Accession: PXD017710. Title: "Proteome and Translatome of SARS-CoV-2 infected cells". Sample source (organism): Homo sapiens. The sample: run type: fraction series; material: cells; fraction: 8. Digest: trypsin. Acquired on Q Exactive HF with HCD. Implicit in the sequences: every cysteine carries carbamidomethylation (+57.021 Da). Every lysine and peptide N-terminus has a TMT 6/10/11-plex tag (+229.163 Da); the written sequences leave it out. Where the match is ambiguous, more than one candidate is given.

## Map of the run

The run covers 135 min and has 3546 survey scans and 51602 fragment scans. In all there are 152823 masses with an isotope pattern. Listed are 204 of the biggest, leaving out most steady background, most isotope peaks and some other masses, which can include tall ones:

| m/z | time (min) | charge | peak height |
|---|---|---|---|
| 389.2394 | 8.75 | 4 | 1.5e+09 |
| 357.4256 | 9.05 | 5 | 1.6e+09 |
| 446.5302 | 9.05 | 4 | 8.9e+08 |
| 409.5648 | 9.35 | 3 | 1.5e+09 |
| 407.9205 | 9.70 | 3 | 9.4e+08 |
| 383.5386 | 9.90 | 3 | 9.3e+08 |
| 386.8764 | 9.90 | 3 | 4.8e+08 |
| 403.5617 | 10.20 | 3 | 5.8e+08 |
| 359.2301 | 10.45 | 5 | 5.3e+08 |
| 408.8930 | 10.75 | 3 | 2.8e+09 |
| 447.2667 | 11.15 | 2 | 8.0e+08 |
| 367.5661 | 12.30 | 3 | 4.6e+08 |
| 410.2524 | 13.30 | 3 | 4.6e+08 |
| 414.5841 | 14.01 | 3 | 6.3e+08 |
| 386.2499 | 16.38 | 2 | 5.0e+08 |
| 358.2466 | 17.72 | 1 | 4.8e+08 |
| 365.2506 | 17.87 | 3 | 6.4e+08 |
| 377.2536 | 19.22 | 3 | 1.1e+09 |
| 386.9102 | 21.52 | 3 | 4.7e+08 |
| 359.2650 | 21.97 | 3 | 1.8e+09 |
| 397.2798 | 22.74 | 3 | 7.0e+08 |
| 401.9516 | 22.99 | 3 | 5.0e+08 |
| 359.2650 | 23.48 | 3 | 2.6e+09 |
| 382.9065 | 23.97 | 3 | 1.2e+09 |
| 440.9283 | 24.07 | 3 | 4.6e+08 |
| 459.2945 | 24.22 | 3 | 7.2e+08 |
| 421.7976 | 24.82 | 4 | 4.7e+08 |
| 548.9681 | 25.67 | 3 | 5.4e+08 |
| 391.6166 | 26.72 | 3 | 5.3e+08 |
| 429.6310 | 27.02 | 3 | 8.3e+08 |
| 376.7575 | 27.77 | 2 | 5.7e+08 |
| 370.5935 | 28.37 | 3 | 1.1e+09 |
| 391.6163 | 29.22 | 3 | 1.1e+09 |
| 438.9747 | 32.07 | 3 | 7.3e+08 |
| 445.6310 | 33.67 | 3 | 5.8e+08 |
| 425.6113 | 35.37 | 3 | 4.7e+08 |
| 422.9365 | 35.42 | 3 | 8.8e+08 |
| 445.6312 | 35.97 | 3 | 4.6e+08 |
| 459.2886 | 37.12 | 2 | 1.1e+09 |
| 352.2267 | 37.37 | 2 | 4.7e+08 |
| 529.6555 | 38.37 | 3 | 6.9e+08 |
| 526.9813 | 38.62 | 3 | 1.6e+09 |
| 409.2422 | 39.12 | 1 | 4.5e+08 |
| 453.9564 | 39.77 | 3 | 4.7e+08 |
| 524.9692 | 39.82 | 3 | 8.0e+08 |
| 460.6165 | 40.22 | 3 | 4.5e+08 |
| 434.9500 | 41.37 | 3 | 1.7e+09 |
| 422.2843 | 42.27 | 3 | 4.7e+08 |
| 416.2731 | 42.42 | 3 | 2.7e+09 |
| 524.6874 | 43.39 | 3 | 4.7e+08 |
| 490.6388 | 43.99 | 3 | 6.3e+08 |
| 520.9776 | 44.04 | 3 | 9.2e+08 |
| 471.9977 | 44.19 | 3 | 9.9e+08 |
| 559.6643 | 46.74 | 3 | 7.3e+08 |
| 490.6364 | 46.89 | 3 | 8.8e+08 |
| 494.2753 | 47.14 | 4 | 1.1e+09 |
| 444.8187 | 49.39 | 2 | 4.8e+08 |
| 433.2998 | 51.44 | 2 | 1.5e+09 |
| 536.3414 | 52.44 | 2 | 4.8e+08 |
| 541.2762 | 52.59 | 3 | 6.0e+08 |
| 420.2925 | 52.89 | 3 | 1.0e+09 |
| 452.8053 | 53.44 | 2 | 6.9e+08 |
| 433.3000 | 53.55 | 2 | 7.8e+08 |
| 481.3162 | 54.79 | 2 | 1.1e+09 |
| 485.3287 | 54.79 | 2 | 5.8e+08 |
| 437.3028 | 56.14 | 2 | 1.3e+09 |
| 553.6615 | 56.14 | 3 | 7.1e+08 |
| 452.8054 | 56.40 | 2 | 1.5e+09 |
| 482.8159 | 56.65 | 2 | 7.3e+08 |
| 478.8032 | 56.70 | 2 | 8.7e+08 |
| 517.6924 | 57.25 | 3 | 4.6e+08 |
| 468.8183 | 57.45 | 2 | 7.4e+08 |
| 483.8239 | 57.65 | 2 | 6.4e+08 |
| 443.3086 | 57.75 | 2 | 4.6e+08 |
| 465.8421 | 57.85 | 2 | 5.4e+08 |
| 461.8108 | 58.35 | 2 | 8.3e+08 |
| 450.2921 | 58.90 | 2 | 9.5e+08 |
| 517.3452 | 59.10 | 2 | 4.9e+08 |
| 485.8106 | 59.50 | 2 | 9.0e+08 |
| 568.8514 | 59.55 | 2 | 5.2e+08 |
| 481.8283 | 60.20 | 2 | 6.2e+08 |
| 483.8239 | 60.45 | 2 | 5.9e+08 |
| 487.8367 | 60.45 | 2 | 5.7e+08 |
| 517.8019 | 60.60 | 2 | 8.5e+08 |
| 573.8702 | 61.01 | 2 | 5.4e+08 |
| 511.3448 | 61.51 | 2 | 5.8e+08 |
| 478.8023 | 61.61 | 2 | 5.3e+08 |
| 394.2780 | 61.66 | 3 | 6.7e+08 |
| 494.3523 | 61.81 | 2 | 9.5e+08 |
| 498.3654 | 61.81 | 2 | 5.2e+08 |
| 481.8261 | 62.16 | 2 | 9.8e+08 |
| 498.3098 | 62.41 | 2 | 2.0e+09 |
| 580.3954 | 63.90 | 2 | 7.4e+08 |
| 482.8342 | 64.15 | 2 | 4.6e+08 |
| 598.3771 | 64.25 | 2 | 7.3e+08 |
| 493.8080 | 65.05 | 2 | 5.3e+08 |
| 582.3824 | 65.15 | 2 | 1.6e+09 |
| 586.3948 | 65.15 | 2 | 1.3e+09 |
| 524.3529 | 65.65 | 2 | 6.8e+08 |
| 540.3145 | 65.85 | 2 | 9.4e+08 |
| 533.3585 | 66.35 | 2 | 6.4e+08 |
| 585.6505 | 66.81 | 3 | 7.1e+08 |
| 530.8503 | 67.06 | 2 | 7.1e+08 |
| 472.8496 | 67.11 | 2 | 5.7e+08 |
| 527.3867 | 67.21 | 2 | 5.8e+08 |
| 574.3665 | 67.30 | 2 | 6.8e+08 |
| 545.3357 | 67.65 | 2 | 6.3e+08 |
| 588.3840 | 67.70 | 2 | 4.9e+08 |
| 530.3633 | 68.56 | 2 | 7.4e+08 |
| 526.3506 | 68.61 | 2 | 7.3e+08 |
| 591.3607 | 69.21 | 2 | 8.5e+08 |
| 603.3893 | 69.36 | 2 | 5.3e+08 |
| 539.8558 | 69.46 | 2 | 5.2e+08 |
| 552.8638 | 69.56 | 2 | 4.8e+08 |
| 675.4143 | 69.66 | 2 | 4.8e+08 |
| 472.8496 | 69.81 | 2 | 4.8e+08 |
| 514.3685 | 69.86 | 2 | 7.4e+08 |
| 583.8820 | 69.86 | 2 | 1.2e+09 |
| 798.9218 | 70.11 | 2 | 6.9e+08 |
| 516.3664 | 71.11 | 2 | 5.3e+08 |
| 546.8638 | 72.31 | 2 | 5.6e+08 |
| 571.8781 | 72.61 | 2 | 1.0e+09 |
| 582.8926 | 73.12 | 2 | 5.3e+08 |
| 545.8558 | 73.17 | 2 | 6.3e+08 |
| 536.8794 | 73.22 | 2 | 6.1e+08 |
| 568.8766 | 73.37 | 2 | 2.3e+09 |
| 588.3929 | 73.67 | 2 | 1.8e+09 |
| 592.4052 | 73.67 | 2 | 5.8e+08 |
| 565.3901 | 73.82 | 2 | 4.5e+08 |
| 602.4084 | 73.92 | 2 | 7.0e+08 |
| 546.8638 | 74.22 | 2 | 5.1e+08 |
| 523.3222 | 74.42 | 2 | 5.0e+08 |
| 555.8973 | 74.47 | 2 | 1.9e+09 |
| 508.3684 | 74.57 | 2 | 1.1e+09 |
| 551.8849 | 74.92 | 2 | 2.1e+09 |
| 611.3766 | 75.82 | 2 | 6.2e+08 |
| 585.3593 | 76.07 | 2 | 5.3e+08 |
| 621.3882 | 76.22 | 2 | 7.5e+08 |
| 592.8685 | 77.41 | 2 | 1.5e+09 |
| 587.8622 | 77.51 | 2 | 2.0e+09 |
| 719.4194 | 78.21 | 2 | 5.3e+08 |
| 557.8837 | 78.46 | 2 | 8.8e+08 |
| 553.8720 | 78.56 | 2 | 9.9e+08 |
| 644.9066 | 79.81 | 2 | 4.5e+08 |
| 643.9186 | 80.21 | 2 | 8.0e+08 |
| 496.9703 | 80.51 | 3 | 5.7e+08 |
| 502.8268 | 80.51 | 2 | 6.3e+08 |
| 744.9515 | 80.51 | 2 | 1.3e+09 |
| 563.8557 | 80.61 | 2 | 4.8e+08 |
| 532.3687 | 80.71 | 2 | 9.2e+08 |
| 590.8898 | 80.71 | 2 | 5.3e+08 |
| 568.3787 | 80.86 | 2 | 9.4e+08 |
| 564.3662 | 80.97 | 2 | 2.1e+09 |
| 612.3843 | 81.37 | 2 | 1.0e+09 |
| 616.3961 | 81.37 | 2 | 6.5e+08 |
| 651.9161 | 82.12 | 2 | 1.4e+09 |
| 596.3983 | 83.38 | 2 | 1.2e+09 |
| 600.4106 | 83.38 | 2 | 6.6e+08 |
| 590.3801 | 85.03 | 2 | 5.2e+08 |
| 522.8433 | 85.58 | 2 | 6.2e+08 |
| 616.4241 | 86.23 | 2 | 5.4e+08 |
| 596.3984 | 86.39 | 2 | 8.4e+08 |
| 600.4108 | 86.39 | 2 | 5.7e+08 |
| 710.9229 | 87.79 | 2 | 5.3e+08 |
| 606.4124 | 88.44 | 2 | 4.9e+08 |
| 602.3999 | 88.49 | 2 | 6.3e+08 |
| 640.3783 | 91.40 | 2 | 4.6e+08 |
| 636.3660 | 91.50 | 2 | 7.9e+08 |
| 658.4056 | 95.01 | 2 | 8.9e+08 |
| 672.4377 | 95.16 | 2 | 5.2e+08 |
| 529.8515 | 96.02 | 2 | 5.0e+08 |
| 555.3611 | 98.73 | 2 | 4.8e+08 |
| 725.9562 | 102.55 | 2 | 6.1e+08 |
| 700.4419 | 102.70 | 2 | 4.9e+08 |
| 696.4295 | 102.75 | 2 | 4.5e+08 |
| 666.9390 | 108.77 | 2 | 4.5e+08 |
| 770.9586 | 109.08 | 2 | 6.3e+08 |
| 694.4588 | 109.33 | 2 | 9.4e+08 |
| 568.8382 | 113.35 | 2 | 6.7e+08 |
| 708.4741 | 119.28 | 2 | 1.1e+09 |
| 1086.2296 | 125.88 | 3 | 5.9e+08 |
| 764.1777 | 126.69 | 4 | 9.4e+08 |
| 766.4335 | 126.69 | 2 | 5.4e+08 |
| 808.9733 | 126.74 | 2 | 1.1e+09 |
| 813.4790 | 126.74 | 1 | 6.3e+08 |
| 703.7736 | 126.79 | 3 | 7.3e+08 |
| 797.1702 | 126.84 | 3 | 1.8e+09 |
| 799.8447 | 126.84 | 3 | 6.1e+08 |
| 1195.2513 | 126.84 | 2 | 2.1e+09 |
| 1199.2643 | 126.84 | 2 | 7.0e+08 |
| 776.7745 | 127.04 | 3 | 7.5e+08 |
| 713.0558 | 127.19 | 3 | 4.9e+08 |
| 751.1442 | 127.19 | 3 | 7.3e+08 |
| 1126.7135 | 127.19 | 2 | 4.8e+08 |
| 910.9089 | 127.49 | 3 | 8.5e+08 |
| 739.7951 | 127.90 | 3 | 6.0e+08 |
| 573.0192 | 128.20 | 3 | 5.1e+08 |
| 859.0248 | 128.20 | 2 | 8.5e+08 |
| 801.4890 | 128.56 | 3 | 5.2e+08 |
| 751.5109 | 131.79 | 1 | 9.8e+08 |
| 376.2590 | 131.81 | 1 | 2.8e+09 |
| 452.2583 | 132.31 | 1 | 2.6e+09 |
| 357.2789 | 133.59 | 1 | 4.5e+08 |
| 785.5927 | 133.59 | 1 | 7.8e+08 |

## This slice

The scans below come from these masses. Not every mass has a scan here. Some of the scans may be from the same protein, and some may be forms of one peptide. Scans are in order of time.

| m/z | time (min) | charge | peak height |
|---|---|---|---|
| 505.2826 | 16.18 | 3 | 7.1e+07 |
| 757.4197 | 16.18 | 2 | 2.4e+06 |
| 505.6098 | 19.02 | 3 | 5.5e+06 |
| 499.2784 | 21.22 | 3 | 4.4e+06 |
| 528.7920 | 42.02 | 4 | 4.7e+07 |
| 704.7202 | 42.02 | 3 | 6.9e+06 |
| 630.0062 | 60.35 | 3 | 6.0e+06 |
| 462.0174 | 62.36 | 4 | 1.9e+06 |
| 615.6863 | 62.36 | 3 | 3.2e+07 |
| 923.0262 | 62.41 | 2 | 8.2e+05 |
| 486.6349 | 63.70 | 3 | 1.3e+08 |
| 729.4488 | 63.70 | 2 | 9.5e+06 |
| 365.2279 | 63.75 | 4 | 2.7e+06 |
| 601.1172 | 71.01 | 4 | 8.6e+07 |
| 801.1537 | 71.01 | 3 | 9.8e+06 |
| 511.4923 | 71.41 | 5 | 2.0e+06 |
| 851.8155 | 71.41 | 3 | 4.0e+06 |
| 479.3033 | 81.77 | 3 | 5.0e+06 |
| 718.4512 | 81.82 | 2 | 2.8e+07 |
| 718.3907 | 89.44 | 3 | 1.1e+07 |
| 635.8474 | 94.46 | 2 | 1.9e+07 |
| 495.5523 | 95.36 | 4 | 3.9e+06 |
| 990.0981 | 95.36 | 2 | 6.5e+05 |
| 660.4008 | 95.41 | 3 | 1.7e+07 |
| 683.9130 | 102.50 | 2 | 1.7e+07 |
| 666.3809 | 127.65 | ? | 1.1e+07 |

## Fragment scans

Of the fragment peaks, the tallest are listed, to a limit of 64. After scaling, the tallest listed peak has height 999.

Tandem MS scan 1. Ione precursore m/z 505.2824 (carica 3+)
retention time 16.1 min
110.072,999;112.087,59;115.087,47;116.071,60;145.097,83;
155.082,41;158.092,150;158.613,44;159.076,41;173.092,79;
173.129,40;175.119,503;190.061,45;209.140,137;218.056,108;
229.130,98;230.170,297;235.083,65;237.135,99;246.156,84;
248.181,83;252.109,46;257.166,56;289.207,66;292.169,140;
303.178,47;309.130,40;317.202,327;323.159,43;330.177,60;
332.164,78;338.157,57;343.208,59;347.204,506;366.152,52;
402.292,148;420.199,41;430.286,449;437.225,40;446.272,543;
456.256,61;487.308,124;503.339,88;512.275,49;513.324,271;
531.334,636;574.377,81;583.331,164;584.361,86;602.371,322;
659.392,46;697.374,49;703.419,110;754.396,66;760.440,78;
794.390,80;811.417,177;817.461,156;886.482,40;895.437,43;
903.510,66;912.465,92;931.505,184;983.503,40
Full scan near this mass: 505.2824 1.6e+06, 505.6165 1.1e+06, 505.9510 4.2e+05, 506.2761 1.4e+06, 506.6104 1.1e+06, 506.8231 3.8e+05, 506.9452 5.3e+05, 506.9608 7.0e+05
Top candidate: SLTATGGNHVTAR
Confidence: 99%
Next best: n/a
From: Filamin-C (FLNC, Q14315)
Interpreted peaks:
110.072,999 (immonium H);112.087,59 (immonium R-NH3);115.087,47 (?);116.071,60 (?);145.097,83 (int. TA-CO);
155.082,41 (int. TA-H2O);158.092,150 (y1-NH3);158.613,44 (?);159.076,41 (int. TG);173.092,79 (int. TA);
173.129,40 (?);175.119,503 (y1);190.061,45 (?);209.140,137 (int. HV-CO);218.056,108 (?);
229.130,98 (y2-NH3);230.170,297 (tag ion);235.083,65 (?);237.135,99 (int. HV);246.156,84 (y2);
248.181,83 (?);252.109,46 (int. NH);257.166,56 (?);289.207,66 (a1);292.169,140 (y5(2+));
303.178,47 (?);309.130,40 (int. GNH);317.202,327 (b1);323.159,43 (?);330.177,60 (y3-NH3);
332.164,78 (?);338.157,57 (?);343.208,59 (?);347.204,506 (y3);366.152,52 (int. GGNH);
402.292,148 (a2);420.199,41 (?);430.286,449 (b2);437.225,40 (?);446.272,543 (y4);
456.256,61 (?);487.308,124 (?);503.339,88 (a3);512.275,49 (?);513.324,271 (b3-H2O);
531.334,636 (b3);574.377,81 (a4);583.331,164 (y5);584.361,86 (b4-H2O);602.371,322 (b4);
659.392,46 (?);697.374,49 (y6);703.419,110 (b5);754.396,66 (y7);760.440,78 (b6);
794.390,80 (y8-NH3);811.417,177 (y8);817.461,156 (b7);886.482,40 (?);895.437,43 (y9-NH3);
903.510,66 (a8);912.465,92 (y9);931.505,184 (b8);983.503,40 (y10)

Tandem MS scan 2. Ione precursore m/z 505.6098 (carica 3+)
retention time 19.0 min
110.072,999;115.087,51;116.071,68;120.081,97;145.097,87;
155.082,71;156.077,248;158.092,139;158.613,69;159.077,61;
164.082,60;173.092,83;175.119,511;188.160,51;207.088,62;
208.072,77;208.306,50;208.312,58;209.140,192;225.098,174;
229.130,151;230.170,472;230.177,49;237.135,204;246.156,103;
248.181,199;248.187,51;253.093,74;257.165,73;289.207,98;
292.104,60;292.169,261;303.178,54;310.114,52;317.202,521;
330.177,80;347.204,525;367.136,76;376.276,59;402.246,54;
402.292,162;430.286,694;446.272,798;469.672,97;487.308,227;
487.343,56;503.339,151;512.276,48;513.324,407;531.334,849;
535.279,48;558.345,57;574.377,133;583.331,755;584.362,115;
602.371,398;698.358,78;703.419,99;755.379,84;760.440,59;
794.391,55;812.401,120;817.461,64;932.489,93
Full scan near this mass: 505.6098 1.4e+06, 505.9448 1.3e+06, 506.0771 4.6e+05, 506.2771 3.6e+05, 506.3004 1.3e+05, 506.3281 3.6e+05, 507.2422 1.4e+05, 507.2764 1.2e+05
Compared with scan 1, this peptide measures about 0.98 Da heavier. The peaks in common include that scan's b6, b7, y1, y2, y3, y4, y5 and y5(2+). Shifted by that mass: scan 1's b8 to 932.489, y6 to 698.358, y7 to 755.379, y8 to 812.401.
Top candidate: SLTATGGN(deam)HVTAR
Confidence: 99%
Next best: n/a
From: Filamin-C (FLNC, Q14315)
Interpreted peaks:
110.072,999 (immonium H);115.087,51 (?);116.071,68 (?);120.081,97 (?);145.097,87 (int. TA-CO);
155.082,71 (int. TA-H2O);156.077,248 (?);158.092,139 (y1-NH3);158.613,69 (?);159.077,61 (int. TG);
164.082,60 (?);173.092,83 (int. TA);175.119,511 (y1);188.160,51 (?);207.088,62 (?);
208.072,77 (?);208.306,50 (?);208.312,58 (?);209.140,192 (int. HV-CO);225.098,174 (int. N(deam)H-CO);
229.130,151 (y2-NH3);230.170,472 (tag ion);230.177,49 (?);237.135,204 (int. HV);246.156,103 (y2);
248.181,199 (?);248.187,51 (?);253.093,74 (int. N(deam)H);257.165,73 (?);289.207,98 (a1);
292.104,60 (?);292.169,261 (y5(2+));303.178,54 (?);310.114,52 (int. GN(deam)H);317.202,521 (b1);
330.177,80 (y3-NH3);347.204,525 (y3);367.136,76 (int. GGN(deam)H);376.276,59 (?);402.246,54 (?);
402.292,162 (a2);430.286,694 (b2);446.272,798 (y4);469.672,97 (?);487.308,227 (?);
487.343,56 (?);503.339,151 (a3);512.276,48 (?);513.324,407 (b3-H2O);531.334,849 (b3);
535.279,48 (b9(2+));558.345,57 (?);574.377,133 (a4);583.331,755 (y5);584.362,115 (b4-H2O);
602.371,398 (b4);698.358,78 (y6);703.419,99 (b5);755.379,84 (y7);760.440,59 (b6);
794.391,55 (y8-H2O);812.401,120 (y8);817.461,64 (b7);932.489,93 (b8)

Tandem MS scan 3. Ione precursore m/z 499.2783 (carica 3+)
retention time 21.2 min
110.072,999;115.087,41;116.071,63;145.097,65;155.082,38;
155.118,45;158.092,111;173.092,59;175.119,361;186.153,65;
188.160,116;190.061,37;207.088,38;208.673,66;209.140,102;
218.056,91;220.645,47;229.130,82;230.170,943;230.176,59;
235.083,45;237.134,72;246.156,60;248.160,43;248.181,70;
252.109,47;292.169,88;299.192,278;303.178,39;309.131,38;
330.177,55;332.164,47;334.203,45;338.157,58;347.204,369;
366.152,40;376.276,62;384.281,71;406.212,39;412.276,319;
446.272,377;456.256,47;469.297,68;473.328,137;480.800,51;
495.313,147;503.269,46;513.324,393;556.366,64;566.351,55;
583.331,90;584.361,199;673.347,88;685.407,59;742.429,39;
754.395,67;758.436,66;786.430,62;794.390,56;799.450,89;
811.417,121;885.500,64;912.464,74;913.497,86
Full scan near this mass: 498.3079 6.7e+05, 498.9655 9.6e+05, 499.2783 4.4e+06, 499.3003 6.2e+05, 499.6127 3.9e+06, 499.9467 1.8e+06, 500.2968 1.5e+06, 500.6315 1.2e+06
Compared with scan 1, the neutral mass is about 18.01 Da lighter. The peaks in common include that scan's y2, y3, y4, y5, y5(2+), y7, y8 and y9. Moved by the same mass: scan 1's b1 to 299.192, b2 to 412.276, b3 to 513.324, b4 to 584.361, b5 to 685.407.
Top candidate: S(-h2o)LTATGGNHVTAR
Confidence: 90%
Next best: n/a
From: Filamin-C (FLNC, Q14315)
Interpreted peaks:
110.072,999 (immonium H);115.087,41 (?);116.071,63 (?);145.097,65 (int. TA-CO);155.082,38 (int. TA-H2O);
155.118,45 (?);158.092,111 (y1-NH3);173.092,59 (int. TA);175.119,361 (y1);186.153,65 (?);
188.160,116 (?);190.061,37 (?);207.088,38 (?);208.673,66 (?);209.140,102 (int. HV-CO);
218.056,91 (?);220.645,47 (?);229.130,82 (y2-NH3);230.170,943 (tag ion);230.176,59 (?);
235.083,45 (?);237.134,72 (int. HV);246.156,60 (y2);248.160,43 (?);248.181,70 (?);
252.109,47 (int. NH);292.169,88 (y5(2+));299.192,278 (b1);303.178,39 (?);309.131,38 (int. GNH);
330.177,55 (y3-NH3);332.164,47 (?);334.203,45 (?);338.157,58 (?);347.204,369 (y3);
366.152,40 (int. GGNH);376.276,62 (?);384.281,71 (a2);406.212,39 (y8(2+));412.276,319 (b2);
446.272,377 (y4);456.256,47 (?);469.297,68 (?);473.328,137 (?);480.800,51 (?);
495.313,147 (b3-H2O);503.269,46 (?);513.324,393 (b3);556.366,64 (a4);566.351,55 (b4-H2O);
583.331,90 (y5);584.361,199 (b4);673.347,88 (?);685.407,59 (b5);742.429,39 (b6);
754.395,67 (y7);758.436,66 (?);786.430,62 (?);794.390,56 (y8-NH3);799.450,89 (b7);
811.417,121 (y8);885.500,64 (a8);912.464,74 (y9);913.497,86 (b8)

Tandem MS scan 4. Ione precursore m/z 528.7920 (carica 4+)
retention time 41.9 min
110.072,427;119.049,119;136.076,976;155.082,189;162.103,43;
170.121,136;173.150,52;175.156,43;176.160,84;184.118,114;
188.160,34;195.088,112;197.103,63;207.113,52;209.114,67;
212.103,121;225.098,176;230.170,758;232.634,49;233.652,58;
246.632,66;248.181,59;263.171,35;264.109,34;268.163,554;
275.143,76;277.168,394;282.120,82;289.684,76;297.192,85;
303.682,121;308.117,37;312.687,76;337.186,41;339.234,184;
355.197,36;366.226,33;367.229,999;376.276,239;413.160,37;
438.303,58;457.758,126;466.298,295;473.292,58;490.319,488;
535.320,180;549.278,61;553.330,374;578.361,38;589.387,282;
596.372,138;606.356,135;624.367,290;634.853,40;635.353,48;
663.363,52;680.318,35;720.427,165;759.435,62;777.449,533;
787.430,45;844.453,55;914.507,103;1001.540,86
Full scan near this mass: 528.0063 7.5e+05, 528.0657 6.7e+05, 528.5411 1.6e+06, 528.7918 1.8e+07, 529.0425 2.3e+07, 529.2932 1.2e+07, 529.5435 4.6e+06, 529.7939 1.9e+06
Top candidate: HVSAYGPGLSHGMVNK
Confidence: 99%
Next best: n/a
From: Filamin-C (FLNC, Q14315)
Interpreted peaks:
110.072,427 (immonium H);119.049,119 (?);136.076,976 (immonium Y);155.082,189 (int. GP);162.103,43 (?);
170.121,136 (?);173.150,52 (?);175.156,43 (?);176.160,84 (?);184.118,114 (b1(2+));
188.160,34 (?);195.088,112 (int. HG);197.103,63 (int. SH-CO);207.113,52 (?);209.114,67 (?);
212.103,121 (int. GPG);225.098,176 (int. SH);230.170,758 (tag ion);232.634,49 (?);233.652,58 (b2(2+));
246.632,66 (?);248.181,59 (?);263.171,35 (?);264.109,34 (int. SHG-H2O);268.163,554 (b3-H2O(2+));
275.143,76 (?);277.168,394 (b3(2+));282.120,82 (int. SHG);289.684,76 (?);297.192,85 (?);
303.682,121 (b4-H2O(2+));308.117,37 (?);312.687,76 (b4(2+));337.186,41 (?);339.234,184 (a1);
355.197,36 (int. PGLS);366.226,33 (?);367.229,999 (b1);376.276,239 (y1);413.160,37 (int. SHGM);
438.303,58 (a2);457.758,126 (y6(2+));466.298,295 (b2);473.292,58 (y2-NH3);490.319,488 (y2);
535.320,180 (b3-H2O);549.278,61 (int. PGLSHG);553.330,374 (b3);578.361,38 (?);589.387,282 (y3);
596.372,138 (a4);606.356,135 (b4-H2O);624.367,290 (b4);634.853,40 (y10(2+));635.353,48 (y10(2+) iso1);
663.363,52 (y11(2+));680.318,35 (?);720.427,165 (y4);759.435,62 (a5);777.449,533 (y5);
787.430,45 (b5);844.453,55 (b6);914.507,103 (y6);1001.540,86 (y7)

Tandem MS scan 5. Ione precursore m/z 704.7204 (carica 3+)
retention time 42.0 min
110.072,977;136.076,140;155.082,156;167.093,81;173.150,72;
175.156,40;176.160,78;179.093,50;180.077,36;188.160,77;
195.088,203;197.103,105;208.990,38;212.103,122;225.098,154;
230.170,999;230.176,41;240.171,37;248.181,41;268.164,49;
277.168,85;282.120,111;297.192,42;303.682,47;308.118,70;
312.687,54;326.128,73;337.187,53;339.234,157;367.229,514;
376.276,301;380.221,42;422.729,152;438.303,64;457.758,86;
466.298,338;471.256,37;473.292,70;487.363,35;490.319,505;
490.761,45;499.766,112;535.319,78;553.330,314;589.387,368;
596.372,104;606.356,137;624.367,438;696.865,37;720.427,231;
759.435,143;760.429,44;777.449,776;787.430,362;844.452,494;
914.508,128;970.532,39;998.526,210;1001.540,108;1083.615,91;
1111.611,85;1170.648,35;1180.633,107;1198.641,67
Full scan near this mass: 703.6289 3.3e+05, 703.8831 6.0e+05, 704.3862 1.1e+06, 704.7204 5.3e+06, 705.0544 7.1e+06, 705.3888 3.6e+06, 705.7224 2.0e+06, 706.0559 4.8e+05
The same neutral mass as scan 4, in a different charge state and at about the same time. Recurring here: scan 4's y1, y2, y3, y4, y5, y6, y6(2+) and y7.
Top candidate: HVSAYGPGLSHGMVNK
Confidence: 99%
Next best: n/a
From: Filamin-C (FLNC, Q14315)
Interpreted peaks:
110.072,977 (immonium H);136.076,140 (immonium Y);155.082,156 (int. GP);167.093,81 (int. HG-CO);173.150,72 (?);
175.156,40 (?);176.160,78 (?);179.093,50 (?);180.077,36 (?);188.160,77 (?);
195.088,203 (int. HG);197.103,105 (int. SH-CO);208.990,38 (?);212.103,122 (int. GPG);225.098,154 (int. SH);
230.170,999 (tag ion);230.176,41 (?);240.171,37 (?);248.181,41 (?);268.164,49 (b3-H2O(2+));
277.168,85 (b3(2+));282.120,111 (int. SHG);297.192,42 (?);303.682,47 (b4-H2O(2+));308.118,70 (?);
312.687,54 (b4(2+));326.128,73 (int. HGM);337.187,53 (?);339.234,157 (a1);367.229,514 (b1);
376.276,301 (y1);380.221,42 (?);422.729,152 (b6(2+));438.303,64 (a2);457.758,86 (y6(2+));
466.298,338 (b2);471.256,37 (b7(2+));473.292,70 (y2-NH3);487.363,35 (?);490.319,505 (y2);
490.761,45 (b8-H2O(2+));499.766,112 (b8(2+));535.319,78 (b3-H2O);553.330,314 (b3);589.387,368 (y3);
596.372,104 (a4);606.356,137 (b4-H2O);624.367,438 (b4);696.865,37 (b12(2+));720.427,231 (y4);
759.435,143 (a5);760.429,44 (y5-NH3);777.449,776 (y5);787.430,362 (b5);844.452,494 (b6);
914.508,128 (y6);970.532,39 (a8);998.526,210 (b8);1001.540,108 (y7);1083.615,91 (a9);
1111.611,85 (b9);1170.648,35 (a10);1180.633,107 (b10-H2O);1198.641,67 (b10)

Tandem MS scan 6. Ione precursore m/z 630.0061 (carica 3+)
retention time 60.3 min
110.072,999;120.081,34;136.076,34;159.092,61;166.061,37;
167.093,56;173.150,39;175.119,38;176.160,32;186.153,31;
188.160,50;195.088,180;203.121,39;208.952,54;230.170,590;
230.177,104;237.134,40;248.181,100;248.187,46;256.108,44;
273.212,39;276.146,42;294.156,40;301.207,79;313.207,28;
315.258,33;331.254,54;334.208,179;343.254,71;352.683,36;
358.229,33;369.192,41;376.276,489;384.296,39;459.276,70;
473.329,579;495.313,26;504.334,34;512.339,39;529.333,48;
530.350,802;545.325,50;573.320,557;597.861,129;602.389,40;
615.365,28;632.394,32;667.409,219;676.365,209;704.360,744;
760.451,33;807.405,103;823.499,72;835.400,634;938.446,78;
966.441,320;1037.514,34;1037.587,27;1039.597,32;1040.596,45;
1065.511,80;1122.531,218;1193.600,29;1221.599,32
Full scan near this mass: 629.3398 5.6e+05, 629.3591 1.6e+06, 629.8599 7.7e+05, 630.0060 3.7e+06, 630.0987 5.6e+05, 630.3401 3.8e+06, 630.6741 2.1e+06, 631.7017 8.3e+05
Top candidate: AGTNMMMVGVHGPK
Confidence: 99%
Next best: n/a
From: Filamin-C (FLNC, Q14315)
Interpreted peaks:
110.072,999 (immonium H);120.081,34 (?);136.076,34 (?);159.092,61 (?);166.061,37 (?);
167.093,56 (int. HG-CO);173.150,39 (?);175.119,38 (?);176.160,32 (?);186.153,31 (?);
188.160,50 (?);195.088,180 (int. HG);203.121,39 (?);208.952,54 (?);230.170,590 (tag ion);
230.177,104 (?);237.134,40 (int. VH);248.181,100 (?);248.187,46 (?);256.108,44 (?);
273.212,39 (a1);276.146,42 (?);294.156,40 (int. GVH);301.207,79 (b1);313.207,28 (?);
315.258,33 (?);331.254,54 (?);334.208,179 (y4(2+));343.254,71 (?);352.683,36 (?);
358.229,33 (b2);369.192,41 (?);376.276,489 (y1);384.296,39 (?);459.276,70 (b3);
473.329,579 (y2);495.313,26 (?);504.334,34 (?);512.339,39 (y3-H2O);529.333,48 (?);
530.350,802 (y3);545.325,50 (a4);573.320,557 (b4);597.861,129 (?);602.389,40 (?);
615.365,28 (?);632.394,32 (?);667.409,219 (y4);676.365,209 (a5);704.360,744 (b5);
760.451,33 (?);807.405,103 (a6);823.499,72 (y6);835.400,634 (b6);938.446,78 (a7);
966.441,320 (b7);1037.514,34 (a8);1037.587,27 (?);1039.597,32 (?);1040.596,45 (?);
1065.511,80 (b8);1122.531,218 (b9);1193.600,29 (a10);1221.599,32 (b10)

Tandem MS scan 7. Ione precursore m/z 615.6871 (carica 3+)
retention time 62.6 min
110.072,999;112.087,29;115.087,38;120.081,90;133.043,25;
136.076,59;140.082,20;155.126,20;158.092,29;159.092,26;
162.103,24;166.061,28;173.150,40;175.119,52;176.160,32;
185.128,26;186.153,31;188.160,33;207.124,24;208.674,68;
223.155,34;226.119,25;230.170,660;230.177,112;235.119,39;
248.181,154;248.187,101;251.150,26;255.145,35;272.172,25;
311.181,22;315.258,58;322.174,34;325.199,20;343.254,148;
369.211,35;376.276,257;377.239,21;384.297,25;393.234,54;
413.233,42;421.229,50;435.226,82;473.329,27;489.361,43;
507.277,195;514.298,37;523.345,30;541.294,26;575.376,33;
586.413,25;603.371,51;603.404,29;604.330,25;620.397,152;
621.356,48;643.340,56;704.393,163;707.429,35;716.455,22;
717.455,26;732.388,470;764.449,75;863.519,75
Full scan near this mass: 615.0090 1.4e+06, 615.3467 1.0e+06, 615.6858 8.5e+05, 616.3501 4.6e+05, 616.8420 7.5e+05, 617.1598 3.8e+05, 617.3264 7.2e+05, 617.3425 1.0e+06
Top candidate: YGGPQHIVGSPFK
Confidence: 99%
Next best: n/a
From: Filamin-C (FLNC, Q14315)
Interpreted peaks:
110.072,999 (immonium H);112.087,29 (?);115.087,38 (?);120.081,90 (immonium F);133.043,25 (?);
136.076,59 (immonium Y);140.082,20 (?);155.126,20 (?);158.092,29 (?);159.092,26 (?);
162.103,24 (?);166.061,28 (?);173.150,40 (?);175.119,52 (?);176.160,32 (?);
185.128,26 (?);186.153,31 (?);188.160,33 (?);207.124,24 (?);208.674,68 (?);
223.155,34 (int. HI-CO);226.119,25 (int. PQ);230.170,660 (tag ion);230.177,112 (?);235.119,39 (?);
248.181,154 (?);248.187,101 (?);251.150,26 (int. HI);255.145,35 (?);272.172,25 (?);
311.181,22 (?);315.258,58 (?);322.174,34 (?);325.199,20 (?);343.254,148 (?);
369.211,35 (?);376.276,257 (y1);377.239,21 (?);384.297,25 (?);393.234,54 (b1);
413.233,42 (?);421.229,50 (?);435.226,82 (b6(2+));473.329,27 (?);489.361,43 (?);
507.277,195 (b3);514.298,37 (?);523.345,30 (y2);541.294,26 (?);575.376,33 (?);
586.413,25 (?);603.371,51 (y3-NH3);603.404,29 (?);604.330,25 (b4);620.397,152 (y3);
621.356,48 (?);643.340,56 (?);704.393,163 (a5);707.429,35 (y4);716.455,22 (?);
717.455,26 (?);732.388,470 (b5);764.449,75 (y5);863.519,75 (y6)

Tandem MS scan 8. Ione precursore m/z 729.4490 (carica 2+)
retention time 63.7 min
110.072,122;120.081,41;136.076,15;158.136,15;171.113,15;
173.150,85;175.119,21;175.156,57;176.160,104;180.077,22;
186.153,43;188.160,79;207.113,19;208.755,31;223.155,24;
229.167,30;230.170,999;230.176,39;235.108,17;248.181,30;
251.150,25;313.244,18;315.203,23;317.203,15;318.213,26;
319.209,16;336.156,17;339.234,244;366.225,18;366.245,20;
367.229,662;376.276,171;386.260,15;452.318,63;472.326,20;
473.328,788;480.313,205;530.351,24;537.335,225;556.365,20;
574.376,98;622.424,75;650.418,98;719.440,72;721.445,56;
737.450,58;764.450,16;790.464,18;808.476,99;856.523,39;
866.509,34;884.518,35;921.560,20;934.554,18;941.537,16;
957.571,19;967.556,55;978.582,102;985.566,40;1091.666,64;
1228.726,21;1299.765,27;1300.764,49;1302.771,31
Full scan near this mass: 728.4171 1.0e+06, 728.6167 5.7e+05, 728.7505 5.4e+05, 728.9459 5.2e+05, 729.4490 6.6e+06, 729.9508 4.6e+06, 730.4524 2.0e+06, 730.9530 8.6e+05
Top candidate: HIGISFTPK
Confidence: 99%
Next best: n/a
From: Filamin-C (FLNC, Q14315)
Interpreted peaks:
110.072,122 (immonium H);120.081,41 (immonium F);136.076,15 (?);158.136,15 (?);171.113,15 (int. IG);
173.150,85 (?);175.119,21 (?);175.156,57 (?);176.160,104 (?);180.077,22 (?);
186.153,43 (?);188.160,79 (?);207.113,19 (int. SF-CO);208.755,31 (?);223.155,24 (?);
229.167,30 (?);230.170,999 (tag ion);230.176,39 (?);235.108,17 (int. SF);248.181,30 (?);
251.150,25 (?);313.244,18 (?);315.203,23 (?);317.203,15 (?);318.213,26 (?);
319.209,16 (?);336.156,17 (int. SFT);339.234,244 (a1);366.225,18 (?);366.245,20 (?);
367.229,662 (b1);376.276,171 (y1);386.260,15 (?);452.318,63 (a2);472.326,20 (?);
473.328,788 (y2);480.313,205 (b2);530.351,24 (?);537.335,225 (b3);556.365,20 (y3-H2O);
574.376,98 (y3);622.424,75 (a4);650.418,98 (b4);719.440,72 (b5-H2O);721.445,56 (y4);
737.450,58 (b5);764.450,16 (?);790.464,18 (y5-H2O);808.476,99 (y5);856.523,39 (a6);
866.509,34 (b6-H2O);884.518,35 (b6);921.560,20 (y6);934.554,18 (?);941.537,16 (?);
957.571,19 (a7);967.556,55 (b7-H2O);978.582,102 (y7);985.566,40 (b7);1091.666,64 (y8);
1228.726,21 (?);1299.765,27 (?);1300.764,49 (?);1302.771,31 (?)

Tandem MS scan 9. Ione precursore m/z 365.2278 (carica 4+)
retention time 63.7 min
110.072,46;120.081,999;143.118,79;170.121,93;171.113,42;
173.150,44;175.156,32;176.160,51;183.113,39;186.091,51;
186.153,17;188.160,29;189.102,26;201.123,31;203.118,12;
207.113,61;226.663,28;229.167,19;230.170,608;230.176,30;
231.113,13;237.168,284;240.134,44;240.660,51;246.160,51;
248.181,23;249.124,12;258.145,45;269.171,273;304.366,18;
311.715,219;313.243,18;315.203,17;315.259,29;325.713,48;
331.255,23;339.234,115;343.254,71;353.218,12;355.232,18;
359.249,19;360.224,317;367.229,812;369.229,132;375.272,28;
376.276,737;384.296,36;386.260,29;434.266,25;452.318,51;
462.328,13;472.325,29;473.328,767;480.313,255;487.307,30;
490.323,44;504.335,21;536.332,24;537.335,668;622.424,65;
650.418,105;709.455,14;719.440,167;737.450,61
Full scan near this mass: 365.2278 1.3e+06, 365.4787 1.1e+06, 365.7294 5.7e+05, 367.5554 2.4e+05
The same neutral mass as scan 8, at another charge and at about the same time. The peaks in common include scan 8's b1, b2, b3, b4, b5, y1 and y2.
Top candidate: HIGISFTPK
Confidence: 99%
Next best: n/a
From: Filamin-C (FLNC, Q14315)
Interpreted peaks:
110.072,46 (immonium H);120.081,999 (immonium F);143.118,79 (int. IG-CO);170.121,93 (?);171.113,42 (int. IG);
173.150,44 (?);175.156,32 (?);176.160,51 (?);183.113,39 (int. IS-H2O);186.091,51 (?);
186.153,17 (?);188.160,29 (?);189.102,26 (?);201.123,31 (int. IS);203.118,12 (?);
207.113,61 (?);226.663,28 (?);229.167,19 (?);230.170,608 (tag ion);230.176,30 (?);
231.113,13 (int. FT-H2O);237.168,284 (y2(2+));240.134,44 (int. GIS-H2O);240.660,51 (b2(2+));246.160,51 (?);
248.181,23 (?);249.124,12 (int. FT);258.145,45 (int. GIS);269.171,273 (b3(2+));304.366,18 (?);
311.715,219 (?);313.243,18 (?);315.203,17 (?);315.259,29 (?);325.713,48 (b4(2+));
331.255,23 (?);339.234,115 (a1);343.254,71 (?);353.218,12 (?);355.232,18 (?);
359.249,19 (y1-NH3);360.224,317 (b5-H2O(2+));367.229,812 (b1);369.229,132 (b5(2+));375.272,28 (?);
376.276,737 (y1);384.296,36 (?);386.260,29 (?);434.266,25 (?);452.318,51 (a2);
462.328,13 (?);472.325,29 (?);473.328,767 (y2);480.313,255 (b2);487.307,30 (?);
490.323,44 (?);504.335,21 (?);536.332,24 (?);537.335,668 (b3);622.424,65 (a4);
650.418,105 (b4);709.455,14 (a5);719.440,167 (b5-H2O);737.450,61 (b5)

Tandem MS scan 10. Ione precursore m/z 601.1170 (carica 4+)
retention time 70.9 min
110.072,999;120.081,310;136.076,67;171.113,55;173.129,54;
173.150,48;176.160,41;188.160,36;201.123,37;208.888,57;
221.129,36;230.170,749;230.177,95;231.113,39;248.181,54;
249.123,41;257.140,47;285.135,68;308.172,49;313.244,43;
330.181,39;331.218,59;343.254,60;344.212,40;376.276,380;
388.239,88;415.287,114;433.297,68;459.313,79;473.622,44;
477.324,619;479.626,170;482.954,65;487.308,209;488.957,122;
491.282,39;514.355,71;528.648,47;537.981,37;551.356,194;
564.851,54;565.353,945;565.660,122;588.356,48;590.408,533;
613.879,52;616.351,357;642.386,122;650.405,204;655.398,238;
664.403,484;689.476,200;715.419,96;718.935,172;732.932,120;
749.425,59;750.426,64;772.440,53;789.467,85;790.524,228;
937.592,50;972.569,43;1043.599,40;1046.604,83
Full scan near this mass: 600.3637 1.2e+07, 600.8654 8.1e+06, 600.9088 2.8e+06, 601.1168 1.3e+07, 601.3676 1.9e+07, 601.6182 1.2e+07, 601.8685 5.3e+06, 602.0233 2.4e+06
Top candidate: TGVEVGKPTHFTVLTK
Confidence: 99%
Next best: n/a
From: Filamin-C (FLNC, Q14315)
Interpreted peaks:
110.072,999 (immonium H);120.081,310 (immonium F);136.076,67 (?);171.113,55 (?);173.129,54 (int. TV-CO);
173.150,48 (?);176.160,41 (?);188.160,36 (?);201.123,37 (int. TV);208.888,57 (?);
221.129,36 (int. FT-CO);230.170,749 (tag ion);230.177,95 (?);231.113,39 (int. FT-H2O);248.181,54 (?);
249.123,41 (int. FT);257.140,47 (int. HF-CO);285.135,68 (int. HF);308.172,49 (?);313.244,43 (?);
330.181,39 (?);331.218,59 (b1);343.254,60 (?);344.212,40 (?);376.276,380 (y1);
388.239,88 (b2);415.287,114 (int. GK);433.297,68 (?);459.313,79 (a3);473.622,44 (?);
477.324,619 (y2);479.626,170 (?);482.954,65 (?);487.308,209 (b3);488.957,122 (b10(3+));
491.282,39 (?);514.355,71 (int. VGK);528.648,47 (?);537.981,37 (b11(3+));551.356,194 (?);
564.851,54 (?);565.353,945 (b7(2+));565.660,122 (?);588.356,48 (y8(2+));590.408,533 (y3);
613.879,52 (b8(2+));616.351,357 (b4);642.386,122 (b14(3+));650.405,204 (?);655.398,238 (b9-H2O(2+));
664.403,484 (b9(2+));689.476,200 (y4);715.419,96 (b5);718.935,172 (?);732.932,120 (b10(2+));
749.425,59 (?);750.426,64 (?);772.440,53 (b6);789.467,85 (?);790.524,228 (y5);
937.592,50 (y6);972.569,43 (?);1043.599,40 (?);1046.604,83 (?)

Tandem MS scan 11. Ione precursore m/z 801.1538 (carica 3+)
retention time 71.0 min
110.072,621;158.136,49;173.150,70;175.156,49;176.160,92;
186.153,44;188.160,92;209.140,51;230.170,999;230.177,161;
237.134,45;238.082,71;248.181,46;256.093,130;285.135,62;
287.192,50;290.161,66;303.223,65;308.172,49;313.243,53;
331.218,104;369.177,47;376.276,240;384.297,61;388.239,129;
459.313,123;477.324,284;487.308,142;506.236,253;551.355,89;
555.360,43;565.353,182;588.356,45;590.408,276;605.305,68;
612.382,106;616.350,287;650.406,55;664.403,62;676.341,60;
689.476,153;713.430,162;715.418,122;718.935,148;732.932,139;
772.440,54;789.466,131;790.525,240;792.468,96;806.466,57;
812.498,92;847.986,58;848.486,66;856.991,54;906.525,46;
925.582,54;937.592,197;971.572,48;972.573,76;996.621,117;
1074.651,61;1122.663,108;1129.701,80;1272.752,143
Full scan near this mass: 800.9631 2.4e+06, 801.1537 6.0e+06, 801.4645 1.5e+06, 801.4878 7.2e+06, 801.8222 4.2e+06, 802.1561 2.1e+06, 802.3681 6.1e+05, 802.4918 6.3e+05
The same neutral mass as scan 10, at another charge and at about the same time. Recurring here: scan 10's b10(2+), y1, y2, y3, y4, y5, y6 and y8(2+).
Top candidate: TGVEVGKPTHFTVLTK
Confidence: 99%
Next best: n/a
From: Filamin-C (FLNC, Q14315)
Interpreted peaks:
110.072,621 (immonium H);158.136,49 (?);173.150,70 (?);175.156,49 (?);176.160,92 (?);
186.153,44 (?);188.160,92 (?);209.140,51 (?);230.170,999 (tag ion);230.177,161 (?);
237.134,45 (?);238.082,71 (?);248.181,46 (?);256.093,130 (?);285.135,62 (int. HF);
287.192,50 (y3-NH3(2+));290.161,66 (?);303.223,65 (a1);308.172,49 (?);313.243,53 (?);
331.218,104 (b1);369.177,47 (?);376.276,240 (y1);384.297,61 (?);388.239,129 (b2);
459.313,123 (a3);477.324,284 (y2);487.308,142 (b3);506.236,253 (?);551.355,89 (?);
555.360,43 (?);565.353,182 (b7(2+));588.356,45 (y8(2+));590.408,276 (y3);605.305,68 (?);
612.382,106 (?);616.350,287 (b4);650.406,55 (?);664.403,62 (b9(2+));676.341,60 (?);
689.476,153 (y4);713.430,162 (?);715.418,122 (b5);718.935,148 (?);732.932,139 (b10(2+));
772.440,54 (b6);789.466,131 (?);790.525,240 (y5);792.468,96 (?);806.466,57 (b11(2+));
812.498,92 (?);847.986,58 (b12-H2O(2+));848.486,66 (b12-H2O(2+) iso1);856.991,54 (b12(2+));906.525,46 (b13(2+));
925.582,54 (?);937.592,197 (y6);971.572,48 (?);972.573,76 (?);996.621,117 (?);
1074.651,61 (y7);1122.663,108 (?);1129.701,80 (b7);1272.752,143 (y9)

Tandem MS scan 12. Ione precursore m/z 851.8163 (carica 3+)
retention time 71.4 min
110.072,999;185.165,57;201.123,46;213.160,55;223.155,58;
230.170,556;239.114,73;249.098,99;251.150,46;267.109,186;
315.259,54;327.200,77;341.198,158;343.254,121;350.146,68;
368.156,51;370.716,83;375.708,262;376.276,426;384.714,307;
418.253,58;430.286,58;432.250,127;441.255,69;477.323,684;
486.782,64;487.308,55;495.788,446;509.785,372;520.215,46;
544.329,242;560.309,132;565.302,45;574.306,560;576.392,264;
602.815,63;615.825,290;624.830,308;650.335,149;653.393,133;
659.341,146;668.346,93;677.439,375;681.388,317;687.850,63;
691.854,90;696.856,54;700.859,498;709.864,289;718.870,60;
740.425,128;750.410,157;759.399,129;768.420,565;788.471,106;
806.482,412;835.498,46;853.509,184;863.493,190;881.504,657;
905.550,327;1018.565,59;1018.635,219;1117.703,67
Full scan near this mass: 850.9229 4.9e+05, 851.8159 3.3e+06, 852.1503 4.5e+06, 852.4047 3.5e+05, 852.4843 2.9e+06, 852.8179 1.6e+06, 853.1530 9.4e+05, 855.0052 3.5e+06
Top candidate: LSGGHSLHETSTVLVETVTK
Confidence: 99%
Next best: n/a
From: Filamin-C (FLNC, Q14315)
Interpreted peaks:
110.072,999 (immonium H);185.165,57 (int. VL-CO);201.123,46 (int. SL);213.160,55 (int. VL);223.155,58 (int. LH-CO);
230.170,556 (tag ion);239.114,73 (int. HE-CO);249.098,99 (int. HE-H2O);251.150,46 (int. LH);267.109,186 (int. HE);
315.259,54 (a1);327.200,77 (?);341.198,158 (b5(2+));343.254,121 (b1);350.146,68 (int. HET-H2O);
368.156,51 (int. HET);370.716,83 (?);375.708,262 (b6-H2O(2+));376.276,426 (y1);384.714,307 (b6(2+));
418.253,58 (?);430.286,58 (b2);432.250,127 (b7-H2O(2+));441.255,69 (b7(2+));477.323,684 (y2);
486.782,64 (?);487.308,55 (b3);495.788,446 (?);509.785,372 (b8(2+));520.215,46 (?);
544.329,242 (b4);560.309,132 (?);565.302,45 (b9-H2O(2+));574.306,560 (b9(2+));576.392,264 (y3);
602.815,63 (?);615.825,290 (b10-H2O(2+));624.830,308 (b10(2+));650.335,149 (?);653.393,133 (y10(2+));
659.341,146 (b11-H2O(2+));668.346,93 (b11(2+));677.439,375 (y4);681.388,317 (b5);687.850,63 (?);
691.854,90 (?);696.856,54 (?);700.859,498 (?);709.864,289 (b12-H2O(2+));718.870,60 (b12(2+));
740.425,128 (a6);750.410,157 (b6-H2O);759.399,129 (b13-H2O(2+));768.420,565 (b6);788.471,106 (y5-H2O);
806.482,412 (y5);835.498,46 (?);853.509,184 (a7);863.493,190 (b7-H2O);881.504,657 (b7);
905.550,327 (y6);1018.565,59 (b8);1018.635,219 (y7);1117.703,67 (y8)

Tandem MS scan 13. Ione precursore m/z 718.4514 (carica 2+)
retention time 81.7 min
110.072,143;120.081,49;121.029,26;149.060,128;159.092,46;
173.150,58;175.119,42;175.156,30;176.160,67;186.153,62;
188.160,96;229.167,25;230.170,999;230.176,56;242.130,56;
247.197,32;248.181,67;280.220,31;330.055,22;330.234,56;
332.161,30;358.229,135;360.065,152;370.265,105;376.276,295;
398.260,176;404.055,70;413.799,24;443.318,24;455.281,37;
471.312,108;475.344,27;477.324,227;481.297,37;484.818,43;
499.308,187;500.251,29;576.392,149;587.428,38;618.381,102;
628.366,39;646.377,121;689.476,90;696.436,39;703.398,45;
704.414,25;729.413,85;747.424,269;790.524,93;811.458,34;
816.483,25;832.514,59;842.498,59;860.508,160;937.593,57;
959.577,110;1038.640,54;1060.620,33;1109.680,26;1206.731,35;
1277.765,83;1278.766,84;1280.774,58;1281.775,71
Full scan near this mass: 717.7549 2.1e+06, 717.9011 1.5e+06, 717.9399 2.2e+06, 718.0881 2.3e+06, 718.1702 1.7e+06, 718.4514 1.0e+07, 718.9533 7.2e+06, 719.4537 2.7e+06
Top candidate: PATFTIVTK
Confidence: 99%
Next best: n/a
From: Filamin-C (FLNC, Q14315)
Interpreted peaks:
110.072,143 (?);120.081,49 (immonium F);121.029,26 (?);149.060,128 (?);159.092,46 (?);
173.150,58 (?);175.119,42 (?);175.156,30 (?);176.160,67 (?);186.153,62 (?);
188.160,96 (?);229.167,25 (?);230.170,999 (tag ion);230.176,56 (?);242.130,56 (?);
247.197,32 (?);248.181,67 (?);280.220,31 (?);330.055,22 (?);330.234,56 (?);
332.161,30 (?);358.229,135 (?);360.065,152 (?);370.265,105 (a2);376.276,295 (y1);
398.260,176 (b2);404.055,70 (?);413.799,24 (?);443.318,24 (?);455.281,37 (?);
471.312,108 (a3);475.344,27 (?);477.324,227 (y2);481.297,37 (b3-H2O);484.818,43 (?);
499.308,187 (b3);500.251,29 (?);576.392,149 (y3);587.428,38 (?);618.381,102 (a4);
628.366,39 (b4-H2O);646.377,121 (b4);689.476,90 (y4);696.436,39 (?);703.398,45 (?);
704.414,25 (?);729.413,85 (b5-H2O);747.424,269 (b5);790.524,93 (y5);811.458,34 (?);
816.483,25 (?);832.514,59 (a6);842.498,59 (b6-H2O);860.508,160 (b6);937.593,57 (y6);
959.577,110 (b7);1038.640,54 (y7);1060.620,33 (b8);1109.680,26 (y8);1206.731,35 (?);
1277.765,83 (?);1278.766,84 (?);1280.774,58 (?);1281.775,71 (?)

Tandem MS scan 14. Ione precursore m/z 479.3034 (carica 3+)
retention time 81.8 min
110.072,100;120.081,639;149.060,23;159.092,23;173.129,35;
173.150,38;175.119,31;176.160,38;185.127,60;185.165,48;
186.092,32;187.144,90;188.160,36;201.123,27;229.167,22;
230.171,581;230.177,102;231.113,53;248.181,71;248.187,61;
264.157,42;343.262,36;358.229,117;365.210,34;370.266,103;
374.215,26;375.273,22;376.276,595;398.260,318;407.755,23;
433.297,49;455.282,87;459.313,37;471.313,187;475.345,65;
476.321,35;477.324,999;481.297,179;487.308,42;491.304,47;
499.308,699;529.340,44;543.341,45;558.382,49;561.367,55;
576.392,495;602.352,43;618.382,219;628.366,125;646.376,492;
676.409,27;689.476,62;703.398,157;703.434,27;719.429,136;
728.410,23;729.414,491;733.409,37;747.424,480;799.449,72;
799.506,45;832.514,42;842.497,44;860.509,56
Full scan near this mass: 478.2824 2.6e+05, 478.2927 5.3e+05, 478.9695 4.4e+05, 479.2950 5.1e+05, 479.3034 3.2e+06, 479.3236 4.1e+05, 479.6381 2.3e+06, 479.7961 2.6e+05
Same neutral mass as scan 13, in a different charge state and at about the same time. Shared peaks include that scan's b3, b4, b5, b6, y1, y2, y3 and y4.
Top candidate: PATFTIVTK
Confidence: 99%
Next best: n/a
From: Filamin-C (FLNC, Q14315)
Interpreted peaks:
110.072,100 (?);120.081,639 (immonium F);149.060,23 (?);159.092,23 (?);173.129,35 (int. VT-CO);
173.150,38 (?);175.119,31 (?);176.160,38 (?);185.127,60 (?);185.165,48 (?);
186.092,32 (?);187.144,90 (?);188.160,36 (?);201.123,27 (int. VT);229.167,22 (?);
230.171,581 (tag ion);230.177,102 (?);231.113,53 (?);248.181,71 (?);248.187,61 (?);
264.157,42 (?);343.262,36 (?);358.229,117 (?);365.210,34 (?);370.266,103 (a2);
374.215,26 (?);375.273,22 (?);376.276,595 (y1);398.260,318 (b2);407.755,23 (?);
433.297,49 (?);455.282,87 (?);459.313,37 (y2-H2O);471.313,187 (a3);475.345,65 (?);
476.321,35 (?);477.324,999 (y2);481.297,179 (b3-H2O);487.308,42 (?);491.304,47 (?);
499.308,699 (b3);529.340,44 (?);543.341,45 (?);558.382,49 (y3-H2O);561.367,55 (?);
576.392,495 (y3);602.352,43 (?);618.382,219 (a4);628.366,125 (b4-H2O);646.376,492 (b4);
676.409,27 (?);689.476,62 (y4);703.398,157 (?);703.434,27 (?);719.429,136 (a5);
728.410,23 (?);729.414,491 (b5-H2O);733.409,37 (?);747.424,480 (b5);799.449,72 (?);
799.506,45 (?);832.514,42 (a6);842.497,44 (b6-H2O);860.509,56 (b6)

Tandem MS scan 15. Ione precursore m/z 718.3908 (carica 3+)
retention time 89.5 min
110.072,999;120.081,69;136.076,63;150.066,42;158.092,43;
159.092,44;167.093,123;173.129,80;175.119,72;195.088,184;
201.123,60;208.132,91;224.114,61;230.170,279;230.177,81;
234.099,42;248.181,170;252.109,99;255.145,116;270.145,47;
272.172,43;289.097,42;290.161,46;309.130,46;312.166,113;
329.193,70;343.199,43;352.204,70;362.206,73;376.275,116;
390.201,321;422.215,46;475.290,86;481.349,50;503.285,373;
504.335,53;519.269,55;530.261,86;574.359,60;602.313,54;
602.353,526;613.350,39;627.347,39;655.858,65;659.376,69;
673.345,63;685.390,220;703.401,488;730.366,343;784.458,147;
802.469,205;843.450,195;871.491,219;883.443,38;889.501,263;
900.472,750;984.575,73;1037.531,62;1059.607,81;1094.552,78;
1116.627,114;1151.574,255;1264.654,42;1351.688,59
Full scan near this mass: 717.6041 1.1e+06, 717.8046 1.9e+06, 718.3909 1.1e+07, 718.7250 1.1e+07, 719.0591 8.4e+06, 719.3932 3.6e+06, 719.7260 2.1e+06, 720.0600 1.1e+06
Top candidate: CLVTVSIGGHGLGACLGPR
Confidence: 99%
Next best: n/a
From: Filamin-C (FLNC, Q14315)
Interpreted peaks:
110.072,999 (immonium H);120.081,69 (?);136.076,63 (?);150.066,42 (?);158.092,43 (y1-NH3);
159.092,44 (?);167.093,123 (int. GH-CO);173.129,80 (int. VT-CO);175.119,72 (y1);195.088,184 (int. GH);
201.123,60 (int. VT);208.132,91 (?);224.114,61 (?);230.170,279 (tag ion);230.177,81 (?);
234.099,42 (?);248.181,170 (?);252.109,99 (int. GGH);255.145,116 (y2-NH3);270.145,47 (?);
272.172,43 (y2);289.097,42 (int. GAC);290.161,46 (?);309.130,46 (int. GGHG);312.166,113 (y3-NH3);
329.193,70 (y3);343.199,43 (?);352.204,70 (?);362.206,73 (a1);376.275,116 (?);
390.201,321 (b1);422.215,46 (?);475.290,86 (a2);481.349,50 (?);503.285,373 (b2);
504.335,53 (?);519.269,55 (y10(2+));530.261,86 (?);574.359,60 (a3);602.313,54 (y5);
602.353,526 (b3);613.350,39 (?);627.347,39 (b10(2+));655.858,65 (b11(2+));659.376,69 (?);
673.345,63 (y6);685.390,220 (b4-H2O);703.401,488 (b4);730.366,343 (y7);784.458,147 (b5-H2O);
802.469,205 (b5);843.450,195 (y8);871.491,219 (b6-H2O);883.443,38 (y9-NH3);889.501,263 (b6);
900.472,750 (y9);984.575,73 (b7-H2O);1037.531,62 (y10);1059.607,81 (b8);1094.552,78 (y11);
1116.627,114 (b9);1151.574,255 (y12);1264.654,42 (y13);1351.688,59 (y14)

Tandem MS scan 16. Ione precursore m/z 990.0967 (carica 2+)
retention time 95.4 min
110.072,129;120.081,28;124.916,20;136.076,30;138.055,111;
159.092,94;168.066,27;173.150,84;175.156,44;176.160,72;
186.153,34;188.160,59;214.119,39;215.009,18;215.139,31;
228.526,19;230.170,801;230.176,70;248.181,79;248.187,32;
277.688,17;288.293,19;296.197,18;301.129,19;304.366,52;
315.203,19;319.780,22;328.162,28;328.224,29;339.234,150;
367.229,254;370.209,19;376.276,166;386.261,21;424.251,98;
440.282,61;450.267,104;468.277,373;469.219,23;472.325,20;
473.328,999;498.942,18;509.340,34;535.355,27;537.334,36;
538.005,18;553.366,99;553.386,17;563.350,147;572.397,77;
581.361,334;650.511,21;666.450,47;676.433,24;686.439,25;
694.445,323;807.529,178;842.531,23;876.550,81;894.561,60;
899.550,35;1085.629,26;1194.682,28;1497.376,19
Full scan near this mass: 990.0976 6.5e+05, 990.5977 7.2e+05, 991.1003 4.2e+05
Top candidate: HTIIISWGGVNVPK
Confidence: 99%
Next best: n/a
From: Filamin-C (FLNC, Q14315)
Interpreted peaks:
110.072,129 (immonium H);120.081,28 (?);124.916,20 (?);136.076,30 (?);138.055,111 (?);
159.092,94 (immonium W);168.066,27 (?);173.150,84 (?);175.156,44 (?);176.160,72 (?);
186.153,34 (?);188.160,59 (?);214.119,39 (int. VN);215.009,18 (?);215.139,31 (int. TI);
228.526,19 (?);230.170,801 (tag ion);230.176,70 (?);248.181,79 (?);248.187,32 (?);
277.688,17 (?);288.293,19 (?);296.197,18 (?);301.129,19 (int. WGG);304.366,52 (?);
315.203,19 (?);319.780,22 (?);328.162,28 (int. GGVN);328.224,29 (int. TII);339.234,150 (a1);
367.229,254 (b1);370.209,19 (int. GVNV);376.276,166 (y1);386.261,21 (?);424.251,98 (?);
440.282,61 (a2);450.267,104 (b2-H2O);468.277,373 (b2);469.219,23 (?);472.325,20 (?);
473.328,999 (y2);498.942,18 (?);509.340,34 (?);535.355,27 (?);537.334,36 (?);
538.005,18 (?);553.366,99 (a3);553.386,17 (?);563.350,147 (b3-H2O);572.397,77 (y3);
581.361,334 (b3);650.511,21 (?);666.450,47 (a4);676.433,24 (b4-H2O);686.439,25 (y4);
694.445,323 (b4);807.529,178 (b5);842.531,23 (y6);876.550,81 (b6-H2O);894.561,60 (b6);
899.550,35 (y7);1085.629,26 (y8);1194.682,28 (b9);1497.376,19 (?)

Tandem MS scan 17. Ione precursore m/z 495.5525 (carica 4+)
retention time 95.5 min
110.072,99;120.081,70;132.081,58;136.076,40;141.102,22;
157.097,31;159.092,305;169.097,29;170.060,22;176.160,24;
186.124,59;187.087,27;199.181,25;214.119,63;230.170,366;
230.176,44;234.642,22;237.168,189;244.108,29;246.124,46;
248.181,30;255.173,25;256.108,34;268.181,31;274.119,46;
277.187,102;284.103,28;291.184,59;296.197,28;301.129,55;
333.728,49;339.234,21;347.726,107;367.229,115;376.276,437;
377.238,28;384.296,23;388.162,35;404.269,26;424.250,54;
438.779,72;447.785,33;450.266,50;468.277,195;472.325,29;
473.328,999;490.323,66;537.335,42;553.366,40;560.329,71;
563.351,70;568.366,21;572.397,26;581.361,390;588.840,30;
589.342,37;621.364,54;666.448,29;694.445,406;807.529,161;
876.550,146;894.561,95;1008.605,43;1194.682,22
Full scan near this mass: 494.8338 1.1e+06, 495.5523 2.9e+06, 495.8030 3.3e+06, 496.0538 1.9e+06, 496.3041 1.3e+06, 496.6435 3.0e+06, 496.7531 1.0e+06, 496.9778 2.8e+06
The same neutral mass as scan 16, at another charge and at about the same time. The peaks in common include scan 16's b3, b4, b5, b6, b9, y1, y2 and y3.
Top candidate: HTIIISWGGVNVPK
Confidence: 99%
Next best: n/a
From: Filamin-C (FLNC, Q14315)
Interpreted peaks:
110.072,99 (immonium H);120.081,70 (?);132.081,58 (?);136.076,40 (?);141.102,22 (?);
157.097,31 (int. GV);159.092,305 (immonium W);169.097,29 (?);170.060,22 (?);176.160,24 (?);
186.124,59 (int. VN-CO);187.087,27 (?);199.181,25 (?);214.119,63 (int. VN);230.170,366 (tag ion);
230.176,44 (?);234.642,22 (b2(2+));237.168,189 (y2(2+));244.108,29 (int. WG);246.124,46 (int. SW-CO);
248.181,30 (?);255.173,25 (?);256.108,34 (int. SW-H2O);268.181,31 (?);274.119,46 (int. SW);
277.187,102 (?);284.103,28 (?);291.184,59 (b3(2+));296.197,28 (?);301.129,55 (int. WGG);
333.728,49 (?);339.234,21 (a1);347.726,107 (b4(2+));367.229,115 (b1);376.276,437 (y1);
377.238,28 (?);384.296,23 (?);388.162,35 (int. SWGG);404.269,26 (b5(2+));424.250,54 (?);
438.779,72 (b6-H2O(2+));447.785,33 (b6(2+));450.266,50 (b2-H2O);468.277,195 (b2);472.325,29 (?);
473.328,999 (y2);490.323,66 (?);537.335,42 (?);553.366,40 (a3);560.329,71 (b8-H2O(2+));
563.351,70 (b3-H2O);568.366,21 (?);572.397,26 (y3);581.361,390 (b3);588.840,30 (b9-H2O(2+));
589.342,37 (b9-H2O(2+) iso1);621.364,54 (?);666.448,29 (a4);694.445,406 (b4);807.529,161 (b5);
876.550,146 (b6-H2O);894.561,95 (b6);1008.605,43 (?);1194.682,22 (b9)

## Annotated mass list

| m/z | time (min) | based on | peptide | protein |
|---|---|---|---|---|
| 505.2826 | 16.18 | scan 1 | SLTATGGNHVTAR | FLNC |
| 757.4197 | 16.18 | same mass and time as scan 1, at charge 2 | SLTATGGNHVTAR | FLNC |
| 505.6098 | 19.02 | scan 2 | SLTATGGN(deam)HVTAR | FLNC |
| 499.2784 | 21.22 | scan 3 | S(-h2o)LTATGGNHVTAR | FLNC |
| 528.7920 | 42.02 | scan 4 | HVSAYGPGLSHGMVNK | FLNC |
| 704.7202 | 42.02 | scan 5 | HVSAYGPGLSHGMVNK | FLNC |
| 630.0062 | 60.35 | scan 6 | AGTNMMMVGVHGPK | FLNC |
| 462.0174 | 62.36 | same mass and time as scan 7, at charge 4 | YGGPQHIVGSPFK | FLNC |
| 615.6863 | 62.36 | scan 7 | YGGPQHIVGSPFK | FLNC |
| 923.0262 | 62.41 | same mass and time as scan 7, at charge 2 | YGGPQHIVGSPFK | FLNC |
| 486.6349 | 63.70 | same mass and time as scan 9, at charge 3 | HIGISFTPK | FLNC |
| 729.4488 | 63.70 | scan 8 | HIGISFTPK | FLNC |
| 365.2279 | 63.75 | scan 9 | HIGISFTPK | FLNC |
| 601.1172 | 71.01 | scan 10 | TGVEVGKPTHFTVLTK | FLNC |
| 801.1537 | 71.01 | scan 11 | TGVEVGKPTHFTVLTK | FLNC |
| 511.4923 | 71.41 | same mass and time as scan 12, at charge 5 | LSGGHSLHETSTVLVETVTK | FLNC |
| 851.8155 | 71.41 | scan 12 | LSGGHSLHETSTVLVETVTK | FLNC |
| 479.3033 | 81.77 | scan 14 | PATFTIVTK | FLNC |
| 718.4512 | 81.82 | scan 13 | PATFTIVTK | FLNC |
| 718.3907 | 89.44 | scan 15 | CLVTVSIGGHGLGACLGPR | FLNC |
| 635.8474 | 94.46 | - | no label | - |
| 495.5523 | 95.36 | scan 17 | HTIIISWGGVNVPK | FLNC |
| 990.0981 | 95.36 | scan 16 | HTIIISWGGVNVPK | FLNC |
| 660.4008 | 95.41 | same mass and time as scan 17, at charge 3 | HTIIISWGGVNVPK | FLNC |
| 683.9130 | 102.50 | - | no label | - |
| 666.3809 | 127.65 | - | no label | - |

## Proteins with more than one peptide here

- Scans 1, 2, 3, 4, 5, 6, 7, 8, 9, 10, 11, 12, 13, 14, 15, 16 and 17: 10 peptides of Filamin-C (FLNC, Q14315). These scans cover residues 738-751, 880-895, 1279-1291, 1639-1657, 1861-1885, 2000-2008, 2577-2589, 2597-2616 and 2663-2676 of its 2725 residues.